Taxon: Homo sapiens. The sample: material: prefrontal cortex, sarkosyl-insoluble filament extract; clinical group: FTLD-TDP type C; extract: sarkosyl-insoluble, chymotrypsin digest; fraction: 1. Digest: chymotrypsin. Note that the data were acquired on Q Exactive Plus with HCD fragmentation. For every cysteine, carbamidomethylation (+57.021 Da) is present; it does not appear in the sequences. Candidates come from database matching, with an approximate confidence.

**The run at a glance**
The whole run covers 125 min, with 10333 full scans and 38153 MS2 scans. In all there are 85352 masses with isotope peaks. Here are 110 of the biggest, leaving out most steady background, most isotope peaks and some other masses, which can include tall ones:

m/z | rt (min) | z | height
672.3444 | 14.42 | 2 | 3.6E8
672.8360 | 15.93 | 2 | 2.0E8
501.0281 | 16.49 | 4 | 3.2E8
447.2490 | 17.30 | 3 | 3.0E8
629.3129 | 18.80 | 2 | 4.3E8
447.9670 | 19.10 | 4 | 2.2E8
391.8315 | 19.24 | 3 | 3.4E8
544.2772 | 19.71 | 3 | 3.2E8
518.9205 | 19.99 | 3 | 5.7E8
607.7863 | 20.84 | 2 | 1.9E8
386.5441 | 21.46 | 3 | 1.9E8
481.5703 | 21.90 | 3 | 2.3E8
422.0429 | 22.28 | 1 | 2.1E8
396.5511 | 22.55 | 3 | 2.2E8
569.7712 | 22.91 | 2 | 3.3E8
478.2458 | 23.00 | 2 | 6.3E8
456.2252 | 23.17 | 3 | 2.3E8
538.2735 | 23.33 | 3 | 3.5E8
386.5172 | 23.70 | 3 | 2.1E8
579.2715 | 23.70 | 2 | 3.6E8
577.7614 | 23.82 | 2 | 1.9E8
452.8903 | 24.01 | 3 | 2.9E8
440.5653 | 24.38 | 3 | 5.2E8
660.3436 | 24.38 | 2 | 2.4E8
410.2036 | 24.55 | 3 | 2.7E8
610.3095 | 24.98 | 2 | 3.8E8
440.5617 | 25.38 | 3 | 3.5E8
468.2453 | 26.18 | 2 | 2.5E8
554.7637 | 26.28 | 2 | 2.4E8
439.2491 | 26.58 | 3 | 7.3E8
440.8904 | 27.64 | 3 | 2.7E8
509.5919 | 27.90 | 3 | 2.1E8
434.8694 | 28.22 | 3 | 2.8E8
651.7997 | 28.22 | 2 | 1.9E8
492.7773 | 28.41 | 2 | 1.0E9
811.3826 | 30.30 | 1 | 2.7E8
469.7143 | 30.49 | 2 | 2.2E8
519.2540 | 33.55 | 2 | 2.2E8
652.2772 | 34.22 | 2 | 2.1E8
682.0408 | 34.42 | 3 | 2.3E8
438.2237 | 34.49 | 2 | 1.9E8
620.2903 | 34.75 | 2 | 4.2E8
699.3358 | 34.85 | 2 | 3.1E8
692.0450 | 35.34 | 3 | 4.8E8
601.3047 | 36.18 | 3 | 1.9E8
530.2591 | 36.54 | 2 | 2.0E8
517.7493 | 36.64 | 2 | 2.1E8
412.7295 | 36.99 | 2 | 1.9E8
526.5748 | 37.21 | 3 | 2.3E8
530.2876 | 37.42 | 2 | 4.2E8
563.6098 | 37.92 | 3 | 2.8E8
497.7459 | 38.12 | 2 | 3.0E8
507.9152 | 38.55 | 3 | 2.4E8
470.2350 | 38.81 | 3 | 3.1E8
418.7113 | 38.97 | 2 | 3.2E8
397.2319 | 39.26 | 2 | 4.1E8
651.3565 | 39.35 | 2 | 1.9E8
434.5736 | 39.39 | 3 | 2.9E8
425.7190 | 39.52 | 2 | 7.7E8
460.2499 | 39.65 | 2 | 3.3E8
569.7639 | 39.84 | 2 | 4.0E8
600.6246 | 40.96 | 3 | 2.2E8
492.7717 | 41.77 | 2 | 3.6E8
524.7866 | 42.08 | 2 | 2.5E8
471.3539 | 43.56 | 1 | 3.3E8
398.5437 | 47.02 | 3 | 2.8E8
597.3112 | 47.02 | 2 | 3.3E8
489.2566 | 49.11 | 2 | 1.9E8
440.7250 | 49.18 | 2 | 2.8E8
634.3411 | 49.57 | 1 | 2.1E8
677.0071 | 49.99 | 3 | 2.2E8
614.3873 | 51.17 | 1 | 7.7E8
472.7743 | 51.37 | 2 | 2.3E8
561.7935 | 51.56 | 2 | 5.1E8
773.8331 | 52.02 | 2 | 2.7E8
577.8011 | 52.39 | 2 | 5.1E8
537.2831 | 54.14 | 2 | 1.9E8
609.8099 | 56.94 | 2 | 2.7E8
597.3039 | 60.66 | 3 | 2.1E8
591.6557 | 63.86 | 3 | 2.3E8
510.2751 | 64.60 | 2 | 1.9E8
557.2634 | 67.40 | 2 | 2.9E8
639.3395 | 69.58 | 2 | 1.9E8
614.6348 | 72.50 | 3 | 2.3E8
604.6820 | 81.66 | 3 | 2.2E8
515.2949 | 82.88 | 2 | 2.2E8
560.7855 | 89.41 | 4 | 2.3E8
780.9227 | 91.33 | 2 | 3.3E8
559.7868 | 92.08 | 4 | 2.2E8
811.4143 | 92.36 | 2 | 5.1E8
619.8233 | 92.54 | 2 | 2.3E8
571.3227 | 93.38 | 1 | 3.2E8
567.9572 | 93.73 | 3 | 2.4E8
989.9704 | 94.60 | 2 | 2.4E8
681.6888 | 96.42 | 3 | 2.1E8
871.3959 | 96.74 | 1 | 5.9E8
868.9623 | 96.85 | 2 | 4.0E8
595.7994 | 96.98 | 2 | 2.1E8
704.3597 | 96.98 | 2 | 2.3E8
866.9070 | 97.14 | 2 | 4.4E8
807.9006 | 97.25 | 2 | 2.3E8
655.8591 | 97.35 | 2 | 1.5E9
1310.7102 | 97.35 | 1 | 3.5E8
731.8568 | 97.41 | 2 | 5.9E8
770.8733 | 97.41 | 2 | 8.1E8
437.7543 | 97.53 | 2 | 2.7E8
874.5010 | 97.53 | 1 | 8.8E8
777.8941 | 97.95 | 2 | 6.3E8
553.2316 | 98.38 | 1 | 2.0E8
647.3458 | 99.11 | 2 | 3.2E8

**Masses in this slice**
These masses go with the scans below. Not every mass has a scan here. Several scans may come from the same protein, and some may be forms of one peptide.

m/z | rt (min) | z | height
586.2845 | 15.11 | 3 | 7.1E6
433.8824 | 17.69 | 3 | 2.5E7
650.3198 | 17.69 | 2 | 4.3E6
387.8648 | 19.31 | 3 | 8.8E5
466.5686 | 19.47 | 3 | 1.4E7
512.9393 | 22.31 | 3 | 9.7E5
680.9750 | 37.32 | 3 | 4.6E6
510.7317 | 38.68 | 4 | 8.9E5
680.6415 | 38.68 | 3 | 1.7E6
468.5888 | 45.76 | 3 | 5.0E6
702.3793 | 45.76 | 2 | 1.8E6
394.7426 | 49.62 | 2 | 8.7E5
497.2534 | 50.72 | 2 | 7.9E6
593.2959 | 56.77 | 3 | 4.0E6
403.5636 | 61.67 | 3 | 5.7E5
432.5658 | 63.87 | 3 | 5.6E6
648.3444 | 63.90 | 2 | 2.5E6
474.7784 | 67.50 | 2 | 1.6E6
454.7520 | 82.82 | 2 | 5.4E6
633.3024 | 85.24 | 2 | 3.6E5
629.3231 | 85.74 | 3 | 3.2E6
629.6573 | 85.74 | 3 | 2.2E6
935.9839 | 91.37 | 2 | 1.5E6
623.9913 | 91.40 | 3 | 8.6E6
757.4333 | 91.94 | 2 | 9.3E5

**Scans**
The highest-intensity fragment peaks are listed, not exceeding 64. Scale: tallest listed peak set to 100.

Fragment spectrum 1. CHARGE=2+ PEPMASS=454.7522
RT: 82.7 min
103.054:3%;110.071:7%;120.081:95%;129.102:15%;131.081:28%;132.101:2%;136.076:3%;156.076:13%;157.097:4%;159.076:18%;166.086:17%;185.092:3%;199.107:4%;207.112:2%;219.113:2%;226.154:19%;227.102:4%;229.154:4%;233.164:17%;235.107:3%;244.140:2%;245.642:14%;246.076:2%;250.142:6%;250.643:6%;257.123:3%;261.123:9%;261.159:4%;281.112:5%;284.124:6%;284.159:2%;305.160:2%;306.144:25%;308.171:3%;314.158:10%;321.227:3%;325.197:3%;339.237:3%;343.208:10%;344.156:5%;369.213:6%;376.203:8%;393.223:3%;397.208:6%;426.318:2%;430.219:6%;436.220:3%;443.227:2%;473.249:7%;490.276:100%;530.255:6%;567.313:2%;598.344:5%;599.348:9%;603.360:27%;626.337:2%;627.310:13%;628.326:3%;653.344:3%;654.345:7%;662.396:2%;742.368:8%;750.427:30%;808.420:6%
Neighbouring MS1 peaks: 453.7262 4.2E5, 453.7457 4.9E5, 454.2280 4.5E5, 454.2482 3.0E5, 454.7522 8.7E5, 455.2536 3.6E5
Peptide: SAFLPARF
Certainty: 0.99
Fragment ions:
mz,ion
120.081,imm. F
131.081,a2
159.076,b2
166.086,y1
219.113,int AF
233.164,int FL-CO
245.642,y4 2+
261.159,int FL
305.160,y2-NH3
306.144,b3
325.197,int PAR
393.223,y3
473.249,y4-NH3
490.276,y4
603.360,y5
750.427,y6

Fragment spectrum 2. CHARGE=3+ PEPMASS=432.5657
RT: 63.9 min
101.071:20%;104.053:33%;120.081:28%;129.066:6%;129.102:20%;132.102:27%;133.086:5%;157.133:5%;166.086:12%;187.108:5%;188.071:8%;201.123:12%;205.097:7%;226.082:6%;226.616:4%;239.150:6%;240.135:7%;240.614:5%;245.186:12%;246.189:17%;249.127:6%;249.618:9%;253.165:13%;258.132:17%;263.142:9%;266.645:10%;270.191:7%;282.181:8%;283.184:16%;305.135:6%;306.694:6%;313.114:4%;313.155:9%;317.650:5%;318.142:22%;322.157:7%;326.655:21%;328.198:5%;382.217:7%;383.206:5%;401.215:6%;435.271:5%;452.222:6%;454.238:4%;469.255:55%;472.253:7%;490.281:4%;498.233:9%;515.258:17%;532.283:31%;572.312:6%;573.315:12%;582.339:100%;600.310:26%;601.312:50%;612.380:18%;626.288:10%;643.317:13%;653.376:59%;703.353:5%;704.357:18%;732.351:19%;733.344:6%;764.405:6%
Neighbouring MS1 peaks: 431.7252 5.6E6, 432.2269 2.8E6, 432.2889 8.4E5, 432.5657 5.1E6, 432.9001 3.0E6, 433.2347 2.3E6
Peptide: KQGSNQAIRFF
Certainty: 0.99
Fragment ions:
mz,ion
101.071,imm. Q
120.081,b2-H2O 2+
166.086,y1
226.616,y3-NH3 2+
239.150,b2-H2O
240.135,b2-NH3
249.127,b5-H2O 2+
249.618,b5-NH3 2+
258.132,b5 2+
270.191,int IR
313.155,y2
383.206,b4-H2O
401.215,b4
469.255,y3
498.233,b5-NH3
515.258,b5
582.339,y4
626.288,b6-NH3
643.317,b6
653.376,y5
764.405,y6-NH3

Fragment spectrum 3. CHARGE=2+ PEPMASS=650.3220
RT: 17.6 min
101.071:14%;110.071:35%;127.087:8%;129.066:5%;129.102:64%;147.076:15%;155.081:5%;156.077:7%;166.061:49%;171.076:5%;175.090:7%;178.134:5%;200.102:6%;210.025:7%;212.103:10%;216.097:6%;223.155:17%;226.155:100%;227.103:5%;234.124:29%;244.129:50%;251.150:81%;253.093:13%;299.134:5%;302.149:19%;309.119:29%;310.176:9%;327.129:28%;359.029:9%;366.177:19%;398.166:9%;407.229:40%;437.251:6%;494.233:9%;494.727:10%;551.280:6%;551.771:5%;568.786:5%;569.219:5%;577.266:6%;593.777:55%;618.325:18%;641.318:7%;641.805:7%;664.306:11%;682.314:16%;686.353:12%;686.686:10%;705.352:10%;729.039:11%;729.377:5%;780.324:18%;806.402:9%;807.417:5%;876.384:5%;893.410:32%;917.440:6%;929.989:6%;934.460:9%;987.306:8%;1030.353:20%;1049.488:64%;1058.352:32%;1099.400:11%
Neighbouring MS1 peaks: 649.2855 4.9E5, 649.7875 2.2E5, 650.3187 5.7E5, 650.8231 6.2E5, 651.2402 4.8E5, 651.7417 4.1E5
Peptide: IHDQTSPNPKY
Certainty: 0.99
Fragment ions:
mz,ion
101.071,imm. Q
110.071,imm. H
212.103,int PN
223.155,a2
226.155,int PK
251.150,b2
253.093,int HD
299.134,int SPN
310.176,y2
366.177,b3
407.229,y3
437.251,int PNPK
494.233,b4
577.266,b5-H2O
593.777,y10 2+
618.325,y5
641.318,prec-H2O 2+
641.805,prec-NH3 2+
664.306,b6-H2O
682.314,b6
705.352,y6
806.402,y7
876.384,b8-NH3
893.410,b8
917.440,y8-NH3
934.460,y8
1049.488,y9

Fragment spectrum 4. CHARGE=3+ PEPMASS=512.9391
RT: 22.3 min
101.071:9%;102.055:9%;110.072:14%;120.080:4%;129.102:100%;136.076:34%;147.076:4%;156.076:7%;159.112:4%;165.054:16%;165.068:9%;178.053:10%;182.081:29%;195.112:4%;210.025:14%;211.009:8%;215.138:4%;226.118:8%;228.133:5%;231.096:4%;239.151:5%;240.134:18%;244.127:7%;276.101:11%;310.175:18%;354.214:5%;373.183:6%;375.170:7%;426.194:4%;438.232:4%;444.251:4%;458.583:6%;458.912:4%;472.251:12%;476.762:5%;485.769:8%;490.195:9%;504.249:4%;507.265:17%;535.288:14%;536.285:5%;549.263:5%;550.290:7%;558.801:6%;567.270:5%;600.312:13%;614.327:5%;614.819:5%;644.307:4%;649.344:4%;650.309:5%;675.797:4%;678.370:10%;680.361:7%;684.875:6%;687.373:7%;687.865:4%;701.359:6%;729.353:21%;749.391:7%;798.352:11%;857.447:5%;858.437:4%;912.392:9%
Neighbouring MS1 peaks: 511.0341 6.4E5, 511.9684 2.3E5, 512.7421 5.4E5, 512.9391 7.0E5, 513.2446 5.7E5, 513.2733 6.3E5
Peptide: SREVQEKIEQKY
Certainty: 0.99
Fragment ions:
mz,ion
101.071,imm. Q
102.055,imm. E
136.076,imm. Y
182.081,y1
310.175,y2
373.183,b3
438.232,y3
472.251,b4
476.762,b8-H2O 2+
485.769,b8 2+
507.265,prec-NH3 3+
549.263,y4-H2O
550.290,b9 2+
600.312,b5
678.370,b11 2+
680.361,y5
701.359,a6
729.353,b6
857.447,b7

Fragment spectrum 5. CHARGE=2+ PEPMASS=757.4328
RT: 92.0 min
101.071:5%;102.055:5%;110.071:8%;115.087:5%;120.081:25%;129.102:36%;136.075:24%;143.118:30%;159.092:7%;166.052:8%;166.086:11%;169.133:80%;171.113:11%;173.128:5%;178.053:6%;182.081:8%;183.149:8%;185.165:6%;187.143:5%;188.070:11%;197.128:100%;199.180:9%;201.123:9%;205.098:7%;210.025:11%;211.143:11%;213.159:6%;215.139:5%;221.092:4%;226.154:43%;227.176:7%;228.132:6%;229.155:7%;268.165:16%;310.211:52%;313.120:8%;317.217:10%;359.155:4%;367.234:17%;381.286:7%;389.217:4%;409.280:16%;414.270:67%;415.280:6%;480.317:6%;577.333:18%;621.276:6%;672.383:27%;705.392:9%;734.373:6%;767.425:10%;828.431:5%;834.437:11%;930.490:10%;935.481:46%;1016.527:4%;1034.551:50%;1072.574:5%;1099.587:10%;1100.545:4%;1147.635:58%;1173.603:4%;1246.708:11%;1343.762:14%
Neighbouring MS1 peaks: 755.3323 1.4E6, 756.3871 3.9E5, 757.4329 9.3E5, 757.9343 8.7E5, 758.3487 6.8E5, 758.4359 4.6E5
Peptide: GIPVIVTEQYPKGL
Certainty: 0.99
Fragment ions:
mz,ion
101.071,imm. Q
102.055,imm. E
136.075,imm. Y
143.118,a2
169.133,int PV-CO
171.113,b2
173.128,int VT-CO
183.149,int IP-CO
185.165,int VI-CO
197.128,int PV
201.123,int VT
211.143,int IP
213.159,int VI
226.154,int PK
268.165,b3
310.211,int IPV
317.217,y3
359.155,int TEQ
367.234,b4
389.217,int YPK
409.280,int PVIV
414.270,y4
480.317,b5
577.333,y5
672.383,y12 2+
705.392,y6
834.437,y7
935.481,y8
1034.551,y9
1147.635,y10
1246.708,y11
1343.762,y12

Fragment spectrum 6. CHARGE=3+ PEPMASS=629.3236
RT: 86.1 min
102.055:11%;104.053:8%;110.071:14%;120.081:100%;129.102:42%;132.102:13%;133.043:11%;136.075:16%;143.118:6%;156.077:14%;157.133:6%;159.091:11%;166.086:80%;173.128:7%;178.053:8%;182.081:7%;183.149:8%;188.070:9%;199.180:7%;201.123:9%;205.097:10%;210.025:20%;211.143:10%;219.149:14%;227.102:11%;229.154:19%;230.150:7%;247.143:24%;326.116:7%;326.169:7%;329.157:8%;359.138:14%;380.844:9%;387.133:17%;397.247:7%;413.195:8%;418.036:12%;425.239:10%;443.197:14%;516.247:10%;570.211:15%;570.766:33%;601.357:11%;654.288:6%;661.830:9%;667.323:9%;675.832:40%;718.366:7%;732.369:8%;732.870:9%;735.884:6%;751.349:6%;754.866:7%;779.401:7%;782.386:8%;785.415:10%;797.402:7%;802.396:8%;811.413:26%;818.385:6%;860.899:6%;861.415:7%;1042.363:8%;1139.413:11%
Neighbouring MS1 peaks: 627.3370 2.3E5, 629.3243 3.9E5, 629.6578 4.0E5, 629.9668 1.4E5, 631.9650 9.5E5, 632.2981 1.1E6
Peptide: RGDNPNKPM(ox)NPLITGVF
Certainty: 0.99
Fragment ions:
mz,ion
104.053,imm. M
120.081,imm. F
156.077,b3-H2O 2+
166.086,y1
183.149,int PL-CO
211.143,int PL
247.143,y2-H2O
329.157,b3
359.138,int PM(ox)N
443.197,b4
570.766,b10 2+
654.288,b6
667.323,b12-NH3 2+
675.832,b12 2+
732.369,b13 2+
732.870,b13 2+ 13C
779.401,y14 2+
782.386,b7
802.396,b15-H2O 2+
811.413,b15 2+

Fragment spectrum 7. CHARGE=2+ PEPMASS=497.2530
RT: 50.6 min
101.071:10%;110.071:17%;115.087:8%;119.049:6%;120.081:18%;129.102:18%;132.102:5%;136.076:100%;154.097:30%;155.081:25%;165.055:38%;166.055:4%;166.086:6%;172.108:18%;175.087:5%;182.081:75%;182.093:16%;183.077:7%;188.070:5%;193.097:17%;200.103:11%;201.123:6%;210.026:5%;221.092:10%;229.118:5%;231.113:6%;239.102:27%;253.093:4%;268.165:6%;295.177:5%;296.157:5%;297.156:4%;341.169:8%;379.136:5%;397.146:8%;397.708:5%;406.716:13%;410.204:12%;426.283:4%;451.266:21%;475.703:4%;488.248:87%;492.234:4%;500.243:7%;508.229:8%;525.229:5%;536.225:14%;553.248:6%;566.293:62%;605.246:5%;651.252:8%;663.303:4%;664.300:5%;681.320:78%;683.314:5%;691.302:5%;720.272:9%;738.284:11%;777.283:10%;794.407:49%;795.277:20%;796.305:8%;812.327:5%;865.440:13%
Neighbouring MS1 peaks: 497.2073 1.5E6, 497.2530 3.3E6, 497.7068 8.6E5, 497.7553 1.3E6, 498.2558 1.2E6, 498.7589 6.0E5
Peptide: QALDDRLY
Certainty: 0.99
Fragment ions:
mz,ion
101.071,a1
136.076,imm. Y
172.108,a2
182.081,y1
182.093,b2-H2O
183.077,b2-NH3
200.103,b2
201.123,int LD-CO
229.118,int LD
295.177,b3-H2O
296.157,b3-NH3
397.708,y6 2+
406.716,b7 2+
410.204,b4-H2O
451.266,y3
488.248,prec-H2O 2+
500.243,int LDDR
525.229,b5-H2O
566.293,y4
663.303,y5-H2O
664.300,y5-NH3
681.320,y5
794.407,y6
865.440,y7

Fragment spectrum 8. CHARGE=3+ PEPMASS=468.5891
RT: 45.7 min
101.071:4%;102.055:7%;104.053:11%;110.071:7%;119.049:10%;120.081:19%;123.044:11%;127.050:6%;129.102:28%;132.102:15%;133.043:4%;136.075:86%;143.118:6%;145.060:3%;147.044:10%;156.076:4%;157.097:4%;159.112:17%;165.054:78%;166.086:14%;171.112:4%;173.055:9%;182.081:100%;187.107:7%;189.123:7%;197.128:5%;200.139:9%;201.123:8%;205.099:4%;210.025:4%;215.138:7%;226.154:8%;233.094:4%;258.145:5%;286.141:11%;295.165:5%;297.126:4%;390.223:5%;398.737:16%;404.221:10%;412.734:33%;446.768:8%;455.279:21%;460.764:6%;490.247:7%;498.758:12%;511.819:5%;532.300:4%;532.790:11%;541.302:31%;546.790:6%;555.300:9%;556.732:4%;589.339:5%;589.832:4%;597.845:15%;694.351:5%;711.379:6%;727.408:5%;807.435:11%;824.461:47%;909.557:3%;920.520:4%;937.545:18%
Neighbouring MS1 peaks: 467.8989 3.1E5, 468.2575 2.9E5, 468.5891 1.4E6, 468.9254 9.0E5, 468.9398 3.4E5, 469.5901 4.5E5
Peptide: GDLPKNKENIIY
Certainty: 0.99
Fragment ions:
mz,ion
102.055,imm. E
136.075,imm. Y
145.060,a2
173.055,b2
182.081,y1
258.145,a3
286.141,b3
295.165,y2
490.247,b9-NH3 2+
498.758,b9 2+
546.790,b10-NH3 2+
555.300,b10 2+
711.379,int PKNKEN

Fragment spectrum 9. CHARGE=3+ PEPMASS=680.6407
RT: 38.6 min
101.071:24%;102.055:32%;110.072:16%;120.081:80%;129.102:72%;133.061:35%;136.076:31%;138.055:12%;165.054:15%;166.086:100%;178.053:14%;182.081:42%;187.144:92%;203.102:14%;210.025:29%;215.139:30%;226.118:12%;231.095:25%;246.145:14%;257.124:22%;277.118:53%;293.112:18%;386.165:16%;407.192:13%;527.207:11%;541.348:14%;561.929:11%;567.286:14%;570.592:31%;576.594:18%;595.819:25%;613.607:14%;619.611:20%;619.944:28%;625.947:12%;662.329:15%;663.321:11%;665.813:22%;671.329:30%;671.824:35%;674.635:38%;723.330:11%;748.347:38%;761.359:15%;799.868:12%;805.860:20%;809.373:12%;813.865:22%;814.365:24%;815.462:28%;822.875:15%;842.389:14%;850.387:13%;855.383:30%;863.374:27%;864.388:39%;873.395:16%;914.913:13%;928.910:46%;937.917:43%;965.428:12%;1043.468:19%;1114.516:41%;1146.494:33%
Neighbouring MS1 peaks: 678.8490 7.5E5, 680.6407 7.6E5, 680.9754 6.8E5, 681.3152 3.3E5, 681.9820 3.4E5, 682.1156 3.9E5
Peptide: EGKDDGGQRRESPTMTEF
Certainty: 0.90
Fragment ions:
mz,ion
101.071,imm. Q
102.055,a1
120.081,imm. F
166.086,y1
277.118,y2-H2O
293.112,b6-NH3 2+
527.207,y4
674.635,prec-H2O 3+
748.347,y13 2+
805.860,y14 2+
813.865,b15-H2O 2+
814.365,b15-NH3 2+
822.875,b15 2+
863.374,y15 2+
864.388,b16-H2O 2+
873.395,b16 2+
928.910,b17-H2O 2+
937.917,b17 2+

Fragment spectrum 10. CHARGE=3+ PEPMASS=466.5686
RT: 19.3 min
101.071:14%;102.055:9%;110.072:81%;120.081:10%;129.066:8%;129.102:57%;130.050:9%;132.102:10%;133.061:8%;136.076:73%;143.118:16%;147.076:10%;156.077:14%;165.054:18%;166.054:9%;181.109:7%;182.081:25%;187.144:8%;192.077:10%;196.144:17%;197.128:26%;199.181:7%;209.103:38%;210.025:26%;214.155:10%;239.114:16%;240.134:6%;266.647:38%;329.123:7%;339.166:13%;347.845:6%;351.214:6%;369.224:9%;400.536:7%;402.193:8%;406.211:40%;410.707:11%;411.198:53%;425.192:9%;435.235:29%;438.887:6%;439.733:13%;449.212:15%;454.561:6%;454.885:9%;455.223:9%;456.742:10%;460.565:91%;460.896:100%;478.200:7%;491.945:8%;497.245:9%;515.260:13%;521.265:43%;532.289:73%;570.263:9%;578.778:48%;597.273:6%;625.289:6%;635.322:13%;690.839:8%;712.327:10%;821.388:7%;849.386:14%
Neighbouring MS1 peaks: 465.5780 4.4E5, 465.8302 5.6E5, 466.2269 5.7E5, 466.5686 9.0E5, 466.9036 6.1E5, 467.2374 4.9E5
Peptide: QLDERSHPPRY
Certainty: 0.99
Fragment ions:
mz,ion
101.071,a1
102.055,imm. E
110.072,imm. H
136.076,imm. Y
182.081,y1
214.155,a2
266.647,y4 2+
339.166,b3-H2O
347.845,y8 3+
351.214,int PPR
425.192,b7-NH3 2+
435.235,y3
456.742,y7 2+
460.565,prec-H2O 3+
460.896,prec-NH3 3+
515.260,y4-NH3
521.265,y8 2+
532.289,y4
570.263,y9-NH3 2+
578.778,y9 2+
625.289,b5-NH3
635.322,y10 2+
712.327,b6-NH3
849.386,b7-NH3

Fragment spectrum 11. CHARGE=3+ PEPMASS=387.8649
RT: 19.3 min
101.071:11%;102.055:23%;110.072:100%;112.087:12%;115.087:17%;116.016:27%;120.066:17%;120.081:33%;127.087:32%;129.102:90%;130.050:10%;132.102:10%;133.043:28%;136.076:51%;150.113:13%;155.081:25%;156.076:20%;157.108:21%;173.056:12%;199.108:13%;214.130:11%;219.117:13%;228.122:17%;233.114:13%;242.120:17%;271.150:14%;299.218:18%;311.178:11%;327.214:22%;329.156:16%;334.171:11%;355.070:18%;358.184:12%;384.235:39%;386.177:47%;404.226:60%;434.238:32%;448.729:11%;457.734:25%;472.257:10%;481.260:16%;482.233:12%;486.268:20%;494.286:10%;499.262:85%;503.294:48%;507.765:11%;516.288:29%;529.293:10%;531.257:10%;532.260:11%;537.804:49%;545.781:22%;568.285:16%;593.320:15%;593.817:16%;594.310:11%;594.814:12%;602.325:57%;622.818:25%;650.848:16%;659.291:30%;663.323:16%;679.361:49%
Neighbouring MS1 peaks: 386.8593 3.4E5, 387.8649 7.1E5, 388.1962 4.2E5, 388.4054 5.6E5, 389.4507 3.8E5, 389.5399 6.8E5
Peptide: RGIGDCVRQT
Certainty: 0.99
Fragment ions:
mz,ion
101.071,imm. Q
102.055,y1-H2O
112.087,imm. R-NH3
120.066,y1
133.043,imm. C(cam)
214.130,b2
299.218,a3
327.214,b3
384.235,b4
404.226,y3
448.729,b8-H2O 2+
457.734,b8 2+
482.233,b5-NH3
486.268,y4-NH3
499.262,b5
503.294,y4
659.291,b6
663.323,y5

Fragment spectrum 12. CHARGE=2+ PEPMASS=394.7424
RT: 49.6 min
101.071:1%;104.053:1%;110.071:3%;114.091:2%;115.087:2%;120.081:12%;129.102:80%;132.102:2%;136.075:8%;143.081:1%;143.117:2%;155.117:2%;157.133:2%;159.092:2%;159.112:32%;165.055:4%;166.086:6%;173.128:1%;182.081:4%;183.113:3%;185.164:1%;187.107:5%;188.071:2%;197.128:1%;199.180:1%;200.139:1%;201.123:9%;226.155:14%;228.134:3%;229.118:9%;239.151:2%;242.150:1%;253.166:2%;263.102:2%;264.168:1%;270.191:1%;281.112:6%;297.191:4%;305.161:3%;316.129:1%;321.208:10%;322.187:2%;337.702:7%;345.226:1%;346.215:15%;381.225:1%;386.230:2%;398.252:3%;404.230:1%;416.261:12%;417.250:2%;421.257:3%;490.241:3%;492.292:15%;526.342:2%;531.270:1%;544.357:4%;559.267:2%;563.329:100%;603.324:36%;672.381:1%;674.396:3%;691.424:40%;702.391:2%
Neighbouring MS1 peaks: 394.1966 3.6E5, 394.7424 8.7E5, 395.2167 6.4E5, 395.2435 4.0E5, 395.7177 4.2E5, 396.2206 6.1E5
Peptide: PKAAVRF
Certainty: 0.99
Fragment ions:
mz,ion
115.087,int AA-CO
120.081,imm. F
143.081,int AA
166.086,y1
200.139,int KA
226.155,b2
242.150,int AAV
297.191,b3
305.161,y2-NH3
322.187,y2
337.702,y6-NH3 2+
346.215,y6 2+
386.230,prec-NH3 2+
398.252,int AAVR
404.230,y3-NH3
421.257,y3
492.292,y4
563.329,y5
674.396,y6-NH3
691.424,y6

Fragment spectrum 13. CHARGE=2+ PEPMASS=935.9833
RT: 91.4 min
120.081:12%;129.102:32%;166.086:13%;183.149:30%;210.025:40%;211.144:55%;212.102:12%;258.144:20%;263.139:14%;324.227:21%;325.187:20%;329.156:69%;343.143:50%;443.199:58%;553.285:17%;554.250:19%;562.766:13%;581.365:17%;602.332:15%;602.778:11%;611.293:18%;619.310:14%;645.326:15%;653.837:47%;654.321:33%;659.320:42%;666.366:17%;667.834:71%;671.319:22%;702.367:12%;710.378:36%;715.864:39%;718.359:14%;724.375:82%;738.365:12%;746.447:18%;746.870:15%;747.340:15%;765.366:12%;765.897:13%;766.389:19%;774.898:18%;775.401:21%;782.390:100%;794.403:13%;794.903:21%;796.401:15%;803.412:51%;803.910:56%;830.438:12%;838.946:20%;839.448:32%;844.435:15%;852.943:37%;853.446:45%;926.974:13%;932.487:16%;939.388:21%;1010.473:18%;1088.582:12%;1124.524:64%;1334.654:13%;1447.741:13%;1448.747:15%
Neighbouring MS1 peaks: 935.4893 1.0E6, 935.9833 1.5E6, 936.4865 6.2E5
Peptide: RGDNPNKPMNPLITGVF at M+1
Certainty: 0.99
Fragment ions:
mz,ion
120.081,imm. F
166.086,y1
183.149,int PL-CO
211.144,int PL
212.102,int NP
258.144,int TGV
324.227,int PLI
325.187,int NPL
329.156,b3
343.143,int PMN
443.199,b4
554.250,b10-NH3 2+
562.766,b10 2+
581.365,int PLITGV
602.778,b11-NH3 2+
611.293,b11 2+
659.320,b12-NH3 2+
666.366,int PMNPLI
667.834,b12 2+
715.864,b13-NH3 2+
724.375,b13 2+
746.447,y7
765.366,b7-NH3
765.897,b14-H2O 2+
766.389,b14-NH3 2+
774.898,b14 2+
775.401,b14 2+ 13C
782.390,b7
794.403,b15-H2O 2+
794.903,b15-NH3 2+
803.412,b15 2+
803.910,b15 2+ 13C
844.435,b16-NH3 2+
852.943,b16 2+
853.446,b16 2+ 13C
926.974,prec-NH3 2+
1010.473,b9
1088.582,y10
1124.524,b10
1334.654,b12
1447.741,b13
1448.747,b13 13C

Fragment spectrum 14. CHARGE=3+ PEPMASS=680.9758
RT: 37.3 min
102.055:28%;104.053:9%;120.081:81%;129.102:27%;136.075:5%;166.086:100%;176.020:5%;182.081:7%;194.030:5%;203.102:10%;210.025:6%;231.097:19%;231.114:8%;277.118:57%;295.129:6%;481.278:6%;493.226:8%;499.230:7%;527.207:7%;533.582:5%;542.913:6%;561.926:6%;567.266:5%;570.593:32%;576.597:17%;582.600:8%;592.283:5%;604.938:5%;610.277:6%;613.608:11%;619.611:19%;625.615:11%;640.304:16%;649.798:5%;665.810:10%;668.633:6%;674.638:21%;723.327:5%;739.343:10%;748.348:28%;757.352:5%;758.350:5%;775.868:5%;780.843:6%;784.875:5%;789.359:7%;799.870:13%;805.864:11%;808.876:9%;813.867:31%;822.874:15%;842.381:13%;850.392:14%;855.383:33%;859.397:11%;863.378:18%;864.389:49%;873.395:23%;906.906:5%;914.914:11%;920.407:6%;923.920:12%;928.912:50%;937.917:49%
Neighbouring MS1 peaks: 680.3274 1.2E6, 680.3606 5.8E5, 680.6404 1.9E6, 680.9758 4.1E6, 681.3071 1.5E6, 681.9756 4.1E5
Peptide: EGKDDGGQRRESPTMTEF at M+1
Certainty: 0.90
Fragment ions:
mz,ion
102.055,a1
104.053,imm. M
120.081,imm. F
166.086,y1
203.102,int TE-CO
231.097,int TE
277.118,y2-H2O
295.129,y2
674.638,prec-H2O 3+
739.343,y13-H2O 2+
748.348,y13 2+
757.352,b14 2+
805.864,y14 2+
813.867,b15-H2O 2+
822.874,b15 2+
863.378,y15 2+
864.389,b16-H2O 2+
873.395,b16 2+
928.912,b17-H2O 2+
937.917,b17 2+

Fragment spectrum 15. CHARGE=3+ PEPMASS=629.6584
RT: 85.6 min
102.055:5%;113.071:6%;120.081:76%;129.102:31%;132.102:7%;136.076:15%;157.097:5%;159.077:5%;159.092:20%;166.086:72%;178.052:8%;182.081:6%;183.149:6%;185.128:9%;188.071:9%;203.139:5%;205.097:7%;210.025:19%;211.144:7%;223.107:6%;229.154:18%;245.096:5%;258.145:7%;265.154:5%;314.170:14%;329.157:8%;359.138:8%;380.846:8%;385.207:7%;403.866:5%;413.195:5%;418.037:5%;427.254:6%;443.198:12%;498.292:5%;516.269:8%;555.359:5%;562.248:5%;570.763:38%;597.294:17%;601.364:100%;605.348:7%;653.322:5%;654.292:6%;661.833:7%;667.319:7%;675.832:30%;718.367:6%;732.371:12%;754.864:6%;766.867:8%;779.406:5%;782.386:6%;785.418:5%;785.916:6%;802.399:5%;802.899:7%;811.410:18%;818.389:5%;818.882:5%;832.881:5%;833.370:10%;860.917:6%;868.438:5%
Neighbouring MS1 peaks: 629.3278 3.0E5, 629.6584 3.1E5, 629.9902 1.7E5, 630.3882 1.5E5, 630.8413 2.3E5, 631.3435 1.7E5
Peptide: RGDNPNKPM(ox)NPLITGVF at M+1
Certainty: 0.99
Fragment ions:
mz,ion
120.081,imm. F
166.086,y1
258.145,int TGV
265.154,y2
329.157,b3
359.138,int PM(ox)N
443.198,b4
562.248,b10-NH3 2+
570.763,b10 2+
654.292,b6
667.319,b12-NH3 2+
675.832,b12 2+
732.371,b13 2+
779.406,y14 2+
782.386,b7
802.399,b15-H2O 2+
802.899,b15-NH3 2+
811.410,b15 2+

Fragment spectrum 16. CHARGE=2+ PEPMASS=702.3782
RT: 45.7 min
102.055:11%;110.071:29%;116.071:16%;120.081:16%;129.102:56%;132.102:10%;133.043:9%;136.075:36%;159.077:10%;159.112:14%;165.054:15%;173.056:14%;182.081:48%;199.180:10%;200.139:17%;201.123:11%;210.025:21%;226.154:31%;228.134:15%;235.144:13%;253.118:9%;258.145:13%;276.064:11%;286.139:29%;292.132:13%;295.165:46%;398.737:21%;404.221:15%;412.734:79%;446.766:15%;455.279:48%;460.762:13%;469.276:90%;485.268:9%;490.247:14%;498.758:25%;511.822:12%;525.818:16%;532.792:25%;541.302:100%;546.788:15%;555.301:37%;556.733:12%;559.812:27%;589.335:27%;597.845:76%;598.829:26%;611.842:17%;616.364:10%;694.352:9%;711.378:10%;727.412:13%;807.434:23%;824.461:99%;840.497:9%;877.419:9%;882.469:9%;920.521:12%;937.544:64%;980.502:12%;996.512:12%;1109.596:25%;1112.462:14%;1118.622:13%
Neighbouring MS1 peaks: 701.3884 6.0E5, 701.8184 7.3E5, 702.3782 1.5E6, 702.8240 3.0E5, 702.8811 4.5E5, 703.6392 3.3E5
The same neutral mass as scan 8, at another charge and at about the same time. The peaks in common include scan 8's b2, b3, b9 2+, b10 2+, y1 and y2.
Peptide: GDLPKNKENIIY
Certainty: 0.99
Fragment ions:
mz,ion
102.055,imm. E
136.075,imm. Y
173.056,b2
182.081,y1
258.145,a3
286.139,b3
295.165,y2
485.268,int KENI
490.247,b9-NH3 2+
498.758,b9 2+
546.788,b10-NH3 2+
555.301,b10 2+
559.812,y9 2+
611.842,b11 2+
711.378,int PKNKEN
882.469,b8
996.512,b9
1109.596,b10
1118.622,y9

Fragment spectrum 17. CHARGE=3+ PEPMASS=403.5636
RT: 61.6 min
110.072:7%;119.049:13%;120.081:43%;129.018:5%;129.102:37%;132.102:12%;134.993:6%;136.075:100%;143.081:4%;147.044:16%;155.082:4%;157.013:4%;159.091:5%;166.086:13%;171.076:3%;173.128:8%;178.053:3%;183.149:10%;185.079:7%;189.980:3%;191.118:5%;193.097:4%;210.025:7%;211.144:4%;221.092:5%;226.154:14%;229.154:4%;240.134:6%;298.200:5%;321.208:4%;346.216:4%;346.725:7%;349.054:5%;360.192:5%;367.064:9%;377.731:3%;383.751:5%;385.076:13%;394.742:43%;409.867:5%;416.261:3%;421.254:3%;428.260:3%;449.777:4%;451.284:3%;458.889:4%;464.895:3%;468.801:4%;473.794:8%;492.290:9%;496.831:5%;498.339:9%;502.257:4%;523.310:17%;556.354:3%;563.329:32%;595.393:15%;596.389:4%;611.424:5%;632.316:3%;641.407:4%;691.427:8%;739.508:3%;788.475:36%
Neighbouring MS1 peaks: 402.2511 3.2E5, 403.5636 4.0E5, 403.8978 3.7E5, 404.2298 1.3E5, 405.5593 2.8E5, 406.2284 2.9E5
Relative to scan 12, the neutral mass is about 420.20 Da heavier. Shared peaks include scan 12's y1, y3, y4, y5, y6 and y6 2+.
Peptide: YGSIPKAAVRF
Certainty: 0.99
Fragment ions:
mz,ion
120.081,imm. F
136.075,imm. Y
143.081,int AA
166.086,y1
183.149,int IP-CO
193.097,a2
211.144,int IP
221.092,b2
226.154,int PK
346.216,y6 2+
394.742,y7 2+
421.254,y3
451.284,y8 2+
492.290,y4
523.310,y10 2+
563.329,y5
691.427,y6
788.475,y7

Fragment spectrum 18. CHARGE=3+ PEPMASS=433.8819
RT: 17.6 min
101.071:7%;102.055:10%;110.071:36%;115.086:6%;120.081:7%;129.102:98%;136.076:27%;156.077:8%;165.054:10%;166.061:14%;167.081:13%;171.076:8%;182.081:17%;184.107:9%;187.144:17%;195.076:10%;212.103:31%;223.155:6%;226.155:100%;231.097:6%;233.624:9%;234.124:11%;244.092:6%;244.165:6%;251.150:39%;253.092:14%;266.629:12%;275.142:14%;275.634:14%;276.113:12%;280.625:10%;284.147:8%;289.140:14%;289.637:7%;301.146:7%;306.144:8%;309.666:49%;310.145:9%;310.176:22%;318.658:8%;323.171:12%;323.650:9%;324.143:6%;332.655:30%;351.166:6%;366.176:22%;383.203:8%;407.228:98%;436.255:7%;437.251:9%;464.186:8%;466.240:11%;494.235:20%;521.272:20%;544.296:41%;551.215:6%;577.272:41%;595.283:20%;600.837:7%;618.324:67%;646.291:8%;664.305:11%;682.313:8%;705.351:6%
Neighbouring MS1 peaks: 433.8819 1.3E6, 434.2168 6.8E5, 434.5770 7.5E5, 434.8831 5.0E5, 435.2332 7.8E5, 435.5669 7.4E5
The same neutral mass as scan 3, in a different charge state and at about the same time. The peaks in common include that scan's b2, b3, b4, b6, y2, y3, y5 and y6.
Peptide: IHDQTSPNPKY
Certainty: 0.99
Fragment ions:
mz,ion
101.071,imm. Q
110.071,imm. H
136.076,imm. Y
182.081,y1
184.107,int PN-CO
212.103,int PN
223.155,a2
226.155,int PK
244.092,int DQ
251.150,b2
253.092,int HD
289.140,b5-H2O 2+
309.666,y5 2+
310.176,y2
332.655,b6-H2O 2+
366.176,b3
407.228,y3
437.251,int PNPK
466.240,a4
494.235,b4
521.272,y4
577.272,b5-H2O
595.283,b5
618.324,y5
664.305,b6-H2O
682.313,b6
705.351,y6

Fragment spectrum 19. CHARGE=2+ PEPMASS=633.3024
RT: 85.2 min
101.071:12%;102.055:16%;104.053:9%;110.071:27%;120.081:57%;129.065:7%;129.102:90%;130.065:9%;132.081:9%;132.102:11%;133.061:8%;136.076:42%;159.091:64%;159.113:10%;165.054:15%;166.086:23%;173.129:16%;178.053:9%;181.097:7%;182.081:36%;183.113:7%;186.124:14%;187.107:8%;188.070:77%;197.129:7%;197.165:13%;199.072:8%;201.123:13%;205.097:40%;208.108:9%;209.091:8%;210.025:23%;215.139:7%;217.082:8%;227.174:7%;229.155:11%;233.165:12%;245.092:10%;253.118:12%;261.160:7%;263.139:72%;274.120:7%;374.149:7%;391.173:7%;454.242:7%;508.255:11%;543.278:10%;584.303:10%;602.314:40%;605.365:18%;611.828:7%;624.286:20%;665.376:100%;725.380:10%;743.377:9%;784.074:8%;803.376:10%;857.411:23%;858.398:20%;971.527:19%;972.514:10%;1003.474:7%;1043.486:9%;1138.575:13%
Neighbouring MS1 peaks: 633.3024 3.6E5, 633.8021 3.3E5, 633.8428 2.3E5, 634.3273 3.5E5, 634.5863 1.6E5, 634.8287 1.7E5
Peptide: unknown

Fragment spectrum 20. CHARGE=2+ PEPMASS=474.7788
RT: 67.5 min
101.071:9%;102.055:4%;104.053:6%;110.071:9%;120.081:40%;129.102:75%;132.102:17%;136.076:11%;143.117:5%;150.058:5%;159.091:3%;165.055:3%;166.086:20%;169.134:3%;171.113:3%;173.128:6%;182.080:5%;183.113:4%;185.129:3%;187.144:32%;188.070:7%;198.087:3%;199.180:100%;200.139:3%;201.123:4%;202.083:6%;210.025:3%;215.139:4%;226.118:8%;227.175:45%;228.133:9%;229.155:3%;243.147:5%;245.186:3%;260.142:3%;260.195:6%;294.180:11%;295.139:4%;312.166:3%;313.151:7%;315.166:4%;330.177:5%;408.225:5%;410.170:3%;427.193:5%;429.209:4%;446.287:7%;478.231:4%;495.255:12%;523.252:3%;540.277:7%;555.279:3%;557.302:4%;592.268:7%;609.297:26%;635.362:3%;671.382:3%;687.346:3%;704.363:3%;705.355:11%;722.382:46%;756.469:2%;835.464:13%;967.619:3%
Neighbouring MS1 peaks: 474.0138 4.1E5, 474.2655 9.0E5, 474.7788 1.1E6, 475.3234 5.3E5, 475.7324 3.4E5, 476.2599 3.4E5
Peptide: LLLNSNKF
Certainty: 0.99
Fragment ions:
mz,ion
120.081,imm. F
166.086,y1
199.180,a2
200.139,int LN-CO
202.083,int NS
227.175,b2
228.133,int LN
243.147,int NK
294.180,y2
312.166,int SNK-H2O
315.166,int LNS
330.177,int SNK
408.225,y3
429.209,int LNSN
478.231,y4-NH3
495.255,y4
592.268,y5-NH3
609.297,y5
705.355,y6-NH3
722.382,y6
835.464,y7

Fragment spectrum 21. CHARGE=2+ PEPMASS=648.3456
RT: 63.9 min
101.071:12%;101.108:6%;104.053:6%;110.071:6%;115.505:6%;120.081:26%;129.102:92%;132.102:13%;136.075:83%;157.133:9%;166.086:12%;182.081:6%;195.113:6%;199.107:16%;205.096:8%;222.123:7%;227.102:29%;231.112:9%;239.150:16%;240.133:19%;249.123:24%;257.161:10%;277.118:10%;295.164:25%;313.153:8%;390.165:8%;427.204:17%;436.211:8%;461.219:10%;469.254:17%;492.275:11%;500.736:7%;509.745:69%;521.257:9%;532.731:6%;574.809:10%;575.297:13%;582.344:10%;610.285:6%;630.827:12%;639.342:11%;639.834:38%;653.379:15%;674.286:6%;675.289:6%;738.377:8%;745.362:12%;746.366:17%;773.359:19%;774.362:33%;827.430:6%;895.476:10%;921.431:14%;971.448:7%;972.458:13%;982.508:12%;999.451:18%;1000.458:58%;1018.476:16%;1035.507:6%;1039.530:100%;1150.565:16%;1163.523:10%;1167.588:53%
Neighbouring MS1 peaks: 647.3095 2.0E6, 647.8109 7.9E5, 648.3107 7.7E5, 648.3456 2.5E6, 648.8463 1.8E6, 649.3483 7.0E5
Same neutral mass as scan 2, in a different charge state and at about the same time. Shared peaks include scan 2's y1, y2, y3, y4 and y5.
Peptide: KQGSNQAIRFF
Certainty: 0.99
Fragment ions:
mz,ion
101.071,imm. Q
101.108,a1
120.081,imm. F
166.086,y1
239.150,b2-H2O
240.133,b2-NH3
249.123,b5-H2O 2+
257.161,b2
313.153,y2
469.254,y3
492.275,b9 2+
575.297,y10-H2O 2+
582.344,y4
639.342,prec-H2O 2+
639.834,prec-NH3 2+
653.379,y5
827.430,b8
895.476,y7
982.508,y8
1039.530,y9
1150.565,y10-NH3
1167.588,y10

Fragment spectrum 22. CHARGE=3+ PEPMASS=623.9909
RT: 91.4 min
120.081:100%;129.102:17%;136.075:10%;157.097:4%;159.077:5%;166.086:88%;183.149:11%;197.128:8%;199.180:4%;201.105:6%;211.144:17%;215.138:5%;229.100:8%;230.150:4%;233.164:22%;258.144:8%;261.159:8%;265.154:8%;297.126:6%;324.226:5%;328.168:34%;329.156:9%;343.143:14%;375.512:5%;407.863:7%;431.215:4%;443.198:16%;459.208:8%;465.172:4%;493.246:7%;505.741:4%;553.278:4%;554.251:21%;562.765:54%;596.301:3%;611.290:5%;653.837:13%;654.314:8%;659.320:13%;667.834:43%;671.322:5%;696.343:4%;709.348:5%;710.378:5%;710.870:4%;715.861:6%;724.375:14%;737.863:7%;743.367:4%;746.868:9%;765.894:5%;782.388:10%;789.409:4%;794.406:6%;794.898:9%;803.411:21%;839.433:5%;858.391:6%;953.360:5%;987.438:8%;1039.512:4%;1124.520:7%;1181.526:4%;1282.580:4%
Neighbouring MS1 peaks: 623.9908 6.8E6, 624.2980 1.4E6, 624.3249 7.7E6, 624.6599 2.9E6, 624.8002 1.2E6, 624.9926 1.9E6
Against scan 6, this peptide measures about 16.00 Da lighter. The peaks in common include scan 6's b3, b4, b7 and y1. Moved by the same mass, divided by the ion's charge: scan 6's b10 2+ to 562.765, b12 2+ to 667.834, b13 2+ to 724.375, b15 2+ to 803.411.
Peptide: RGDNPNKPMNPLITGVF
Certainty: 0.99
Fragment ions:
mz,ion
120.081,imm. F
129.102,int GV-CO
157.097,int GV
159.077,int TG
166.086,y1
183.149,int PL-CO
197.128,int IT-H2O
201.105,int PM-CO
211.144,int PL
215.138,int IT
229.100,int PM
258.144,int TGV
265.154,y2
324.226,int PLI
329.156,b3
343.143,int PMN
431.215,b8-H2O 2+
443.198,b4
505.741,b9 2+
553.278,int PMNPL
554.251,b10-NH3 2+
562.765,b10 2+
611.290,b11 2+
659.320,b12-NH3 2+
667.834,b12 2+
715.861,b13-NH3 2+
724.375,b13 2+
765.894,b14-H2O 2+
782.388,b7
794.406,b15-H2O 2+
794.898,b15-NH3 2+
803.411,b15 2+
1124.520,b10
Likely interfering peptide: LFEDFSKASGF/2 at m/z 624.30, with b2 261.159, y6 596.301, y7 743.367, y8 858.391, y9 987.438

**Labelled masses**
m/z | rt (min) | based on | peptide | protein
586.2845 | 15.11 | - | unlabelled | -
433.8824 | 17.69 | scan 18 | IHDQTSPNPKY | SLC25A1
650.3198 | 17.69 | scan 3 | IHDQTSPNPKY | SLC25A1
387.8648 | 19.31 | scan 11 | RGIGDCVRQT | SLC25A1
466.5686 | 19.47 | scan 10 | QLDERSHPPRY | SLC25A1
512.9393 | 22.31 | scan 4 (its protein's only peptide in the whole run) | SREVQEKIEQKY | TAGLN3 (rests on one peptide)
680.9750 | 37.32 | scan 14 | EGKDDGGQRRESPTMTEF at M+1 | AGPAT5
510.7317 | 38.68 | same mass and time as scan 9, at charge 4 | EGKDDGGQRRESPTMTEF | AGPAT5
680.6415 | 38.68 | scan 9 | EGKDDGGQRRESPTMTEF | AGPAT5
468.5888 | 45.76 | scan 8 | GDLPKNKENIIY | AGPAT5
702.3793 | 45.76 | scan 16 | GDLPKNKENIIY | AGPAT5
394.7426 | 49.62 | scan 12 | PKAAVRF | SLC25A1
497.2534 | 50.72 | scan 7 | QALDDRLY | AGPAT5
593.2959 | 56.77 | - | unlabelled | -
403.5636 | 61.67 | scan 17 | YGSIPKAAVRF | SLC25A1
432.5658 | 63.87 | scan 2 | KQGSNQAIRFF | SLC25A1
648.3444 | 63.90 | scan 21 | KQGSNQAIRFF | SLC25A1
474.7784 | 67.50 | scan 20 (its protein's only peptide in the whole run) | LLLNSNKF | LGI3 (rests on one peptide)
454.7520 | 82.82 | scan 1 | SAFLPARF | AGPAT5
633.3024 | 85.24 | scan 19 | unlabelled | -
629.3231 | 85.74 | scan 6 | RGDNPNKPM(ox)NPLITGVF | SLC25A1
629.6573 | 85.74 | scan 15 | RGDNPNKPM(ox)NPLITGVF at M+1 | SLC25A1
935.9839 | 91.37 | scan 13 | RGDNPNKPMNPLITGVF at M+1 | SLC25A1
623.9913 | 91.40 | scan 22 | RGDNPNKPMNPLITGVF | SLC25A1
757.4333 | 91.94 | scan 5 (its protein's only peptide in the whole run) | GIPVIVTEQYPKGL | ISOC1 (rests on one peptide)

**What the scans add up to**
- Scans 1, 7, 8, 9, 14 and 16: 4 peptides of 1-acyl-sn-glycerol-3-phosphate acyltransferase epsilon (AGPAT5, Q9NUQ2). These scans cover residues 39-46, 48-55, 78-89 and 233-250 of its 364 residues.
- Scans 2, 3, 6, 10, 11, 12, 13, 15, 17, 18, 21 and 22: 7 peptides of Tricarboxylate transport protein, mitochondrial (SLC25A1, P53007). These scans cover residues 54-74, 92-102, 151-161, 190-200 and 210-226 of its 311 residues.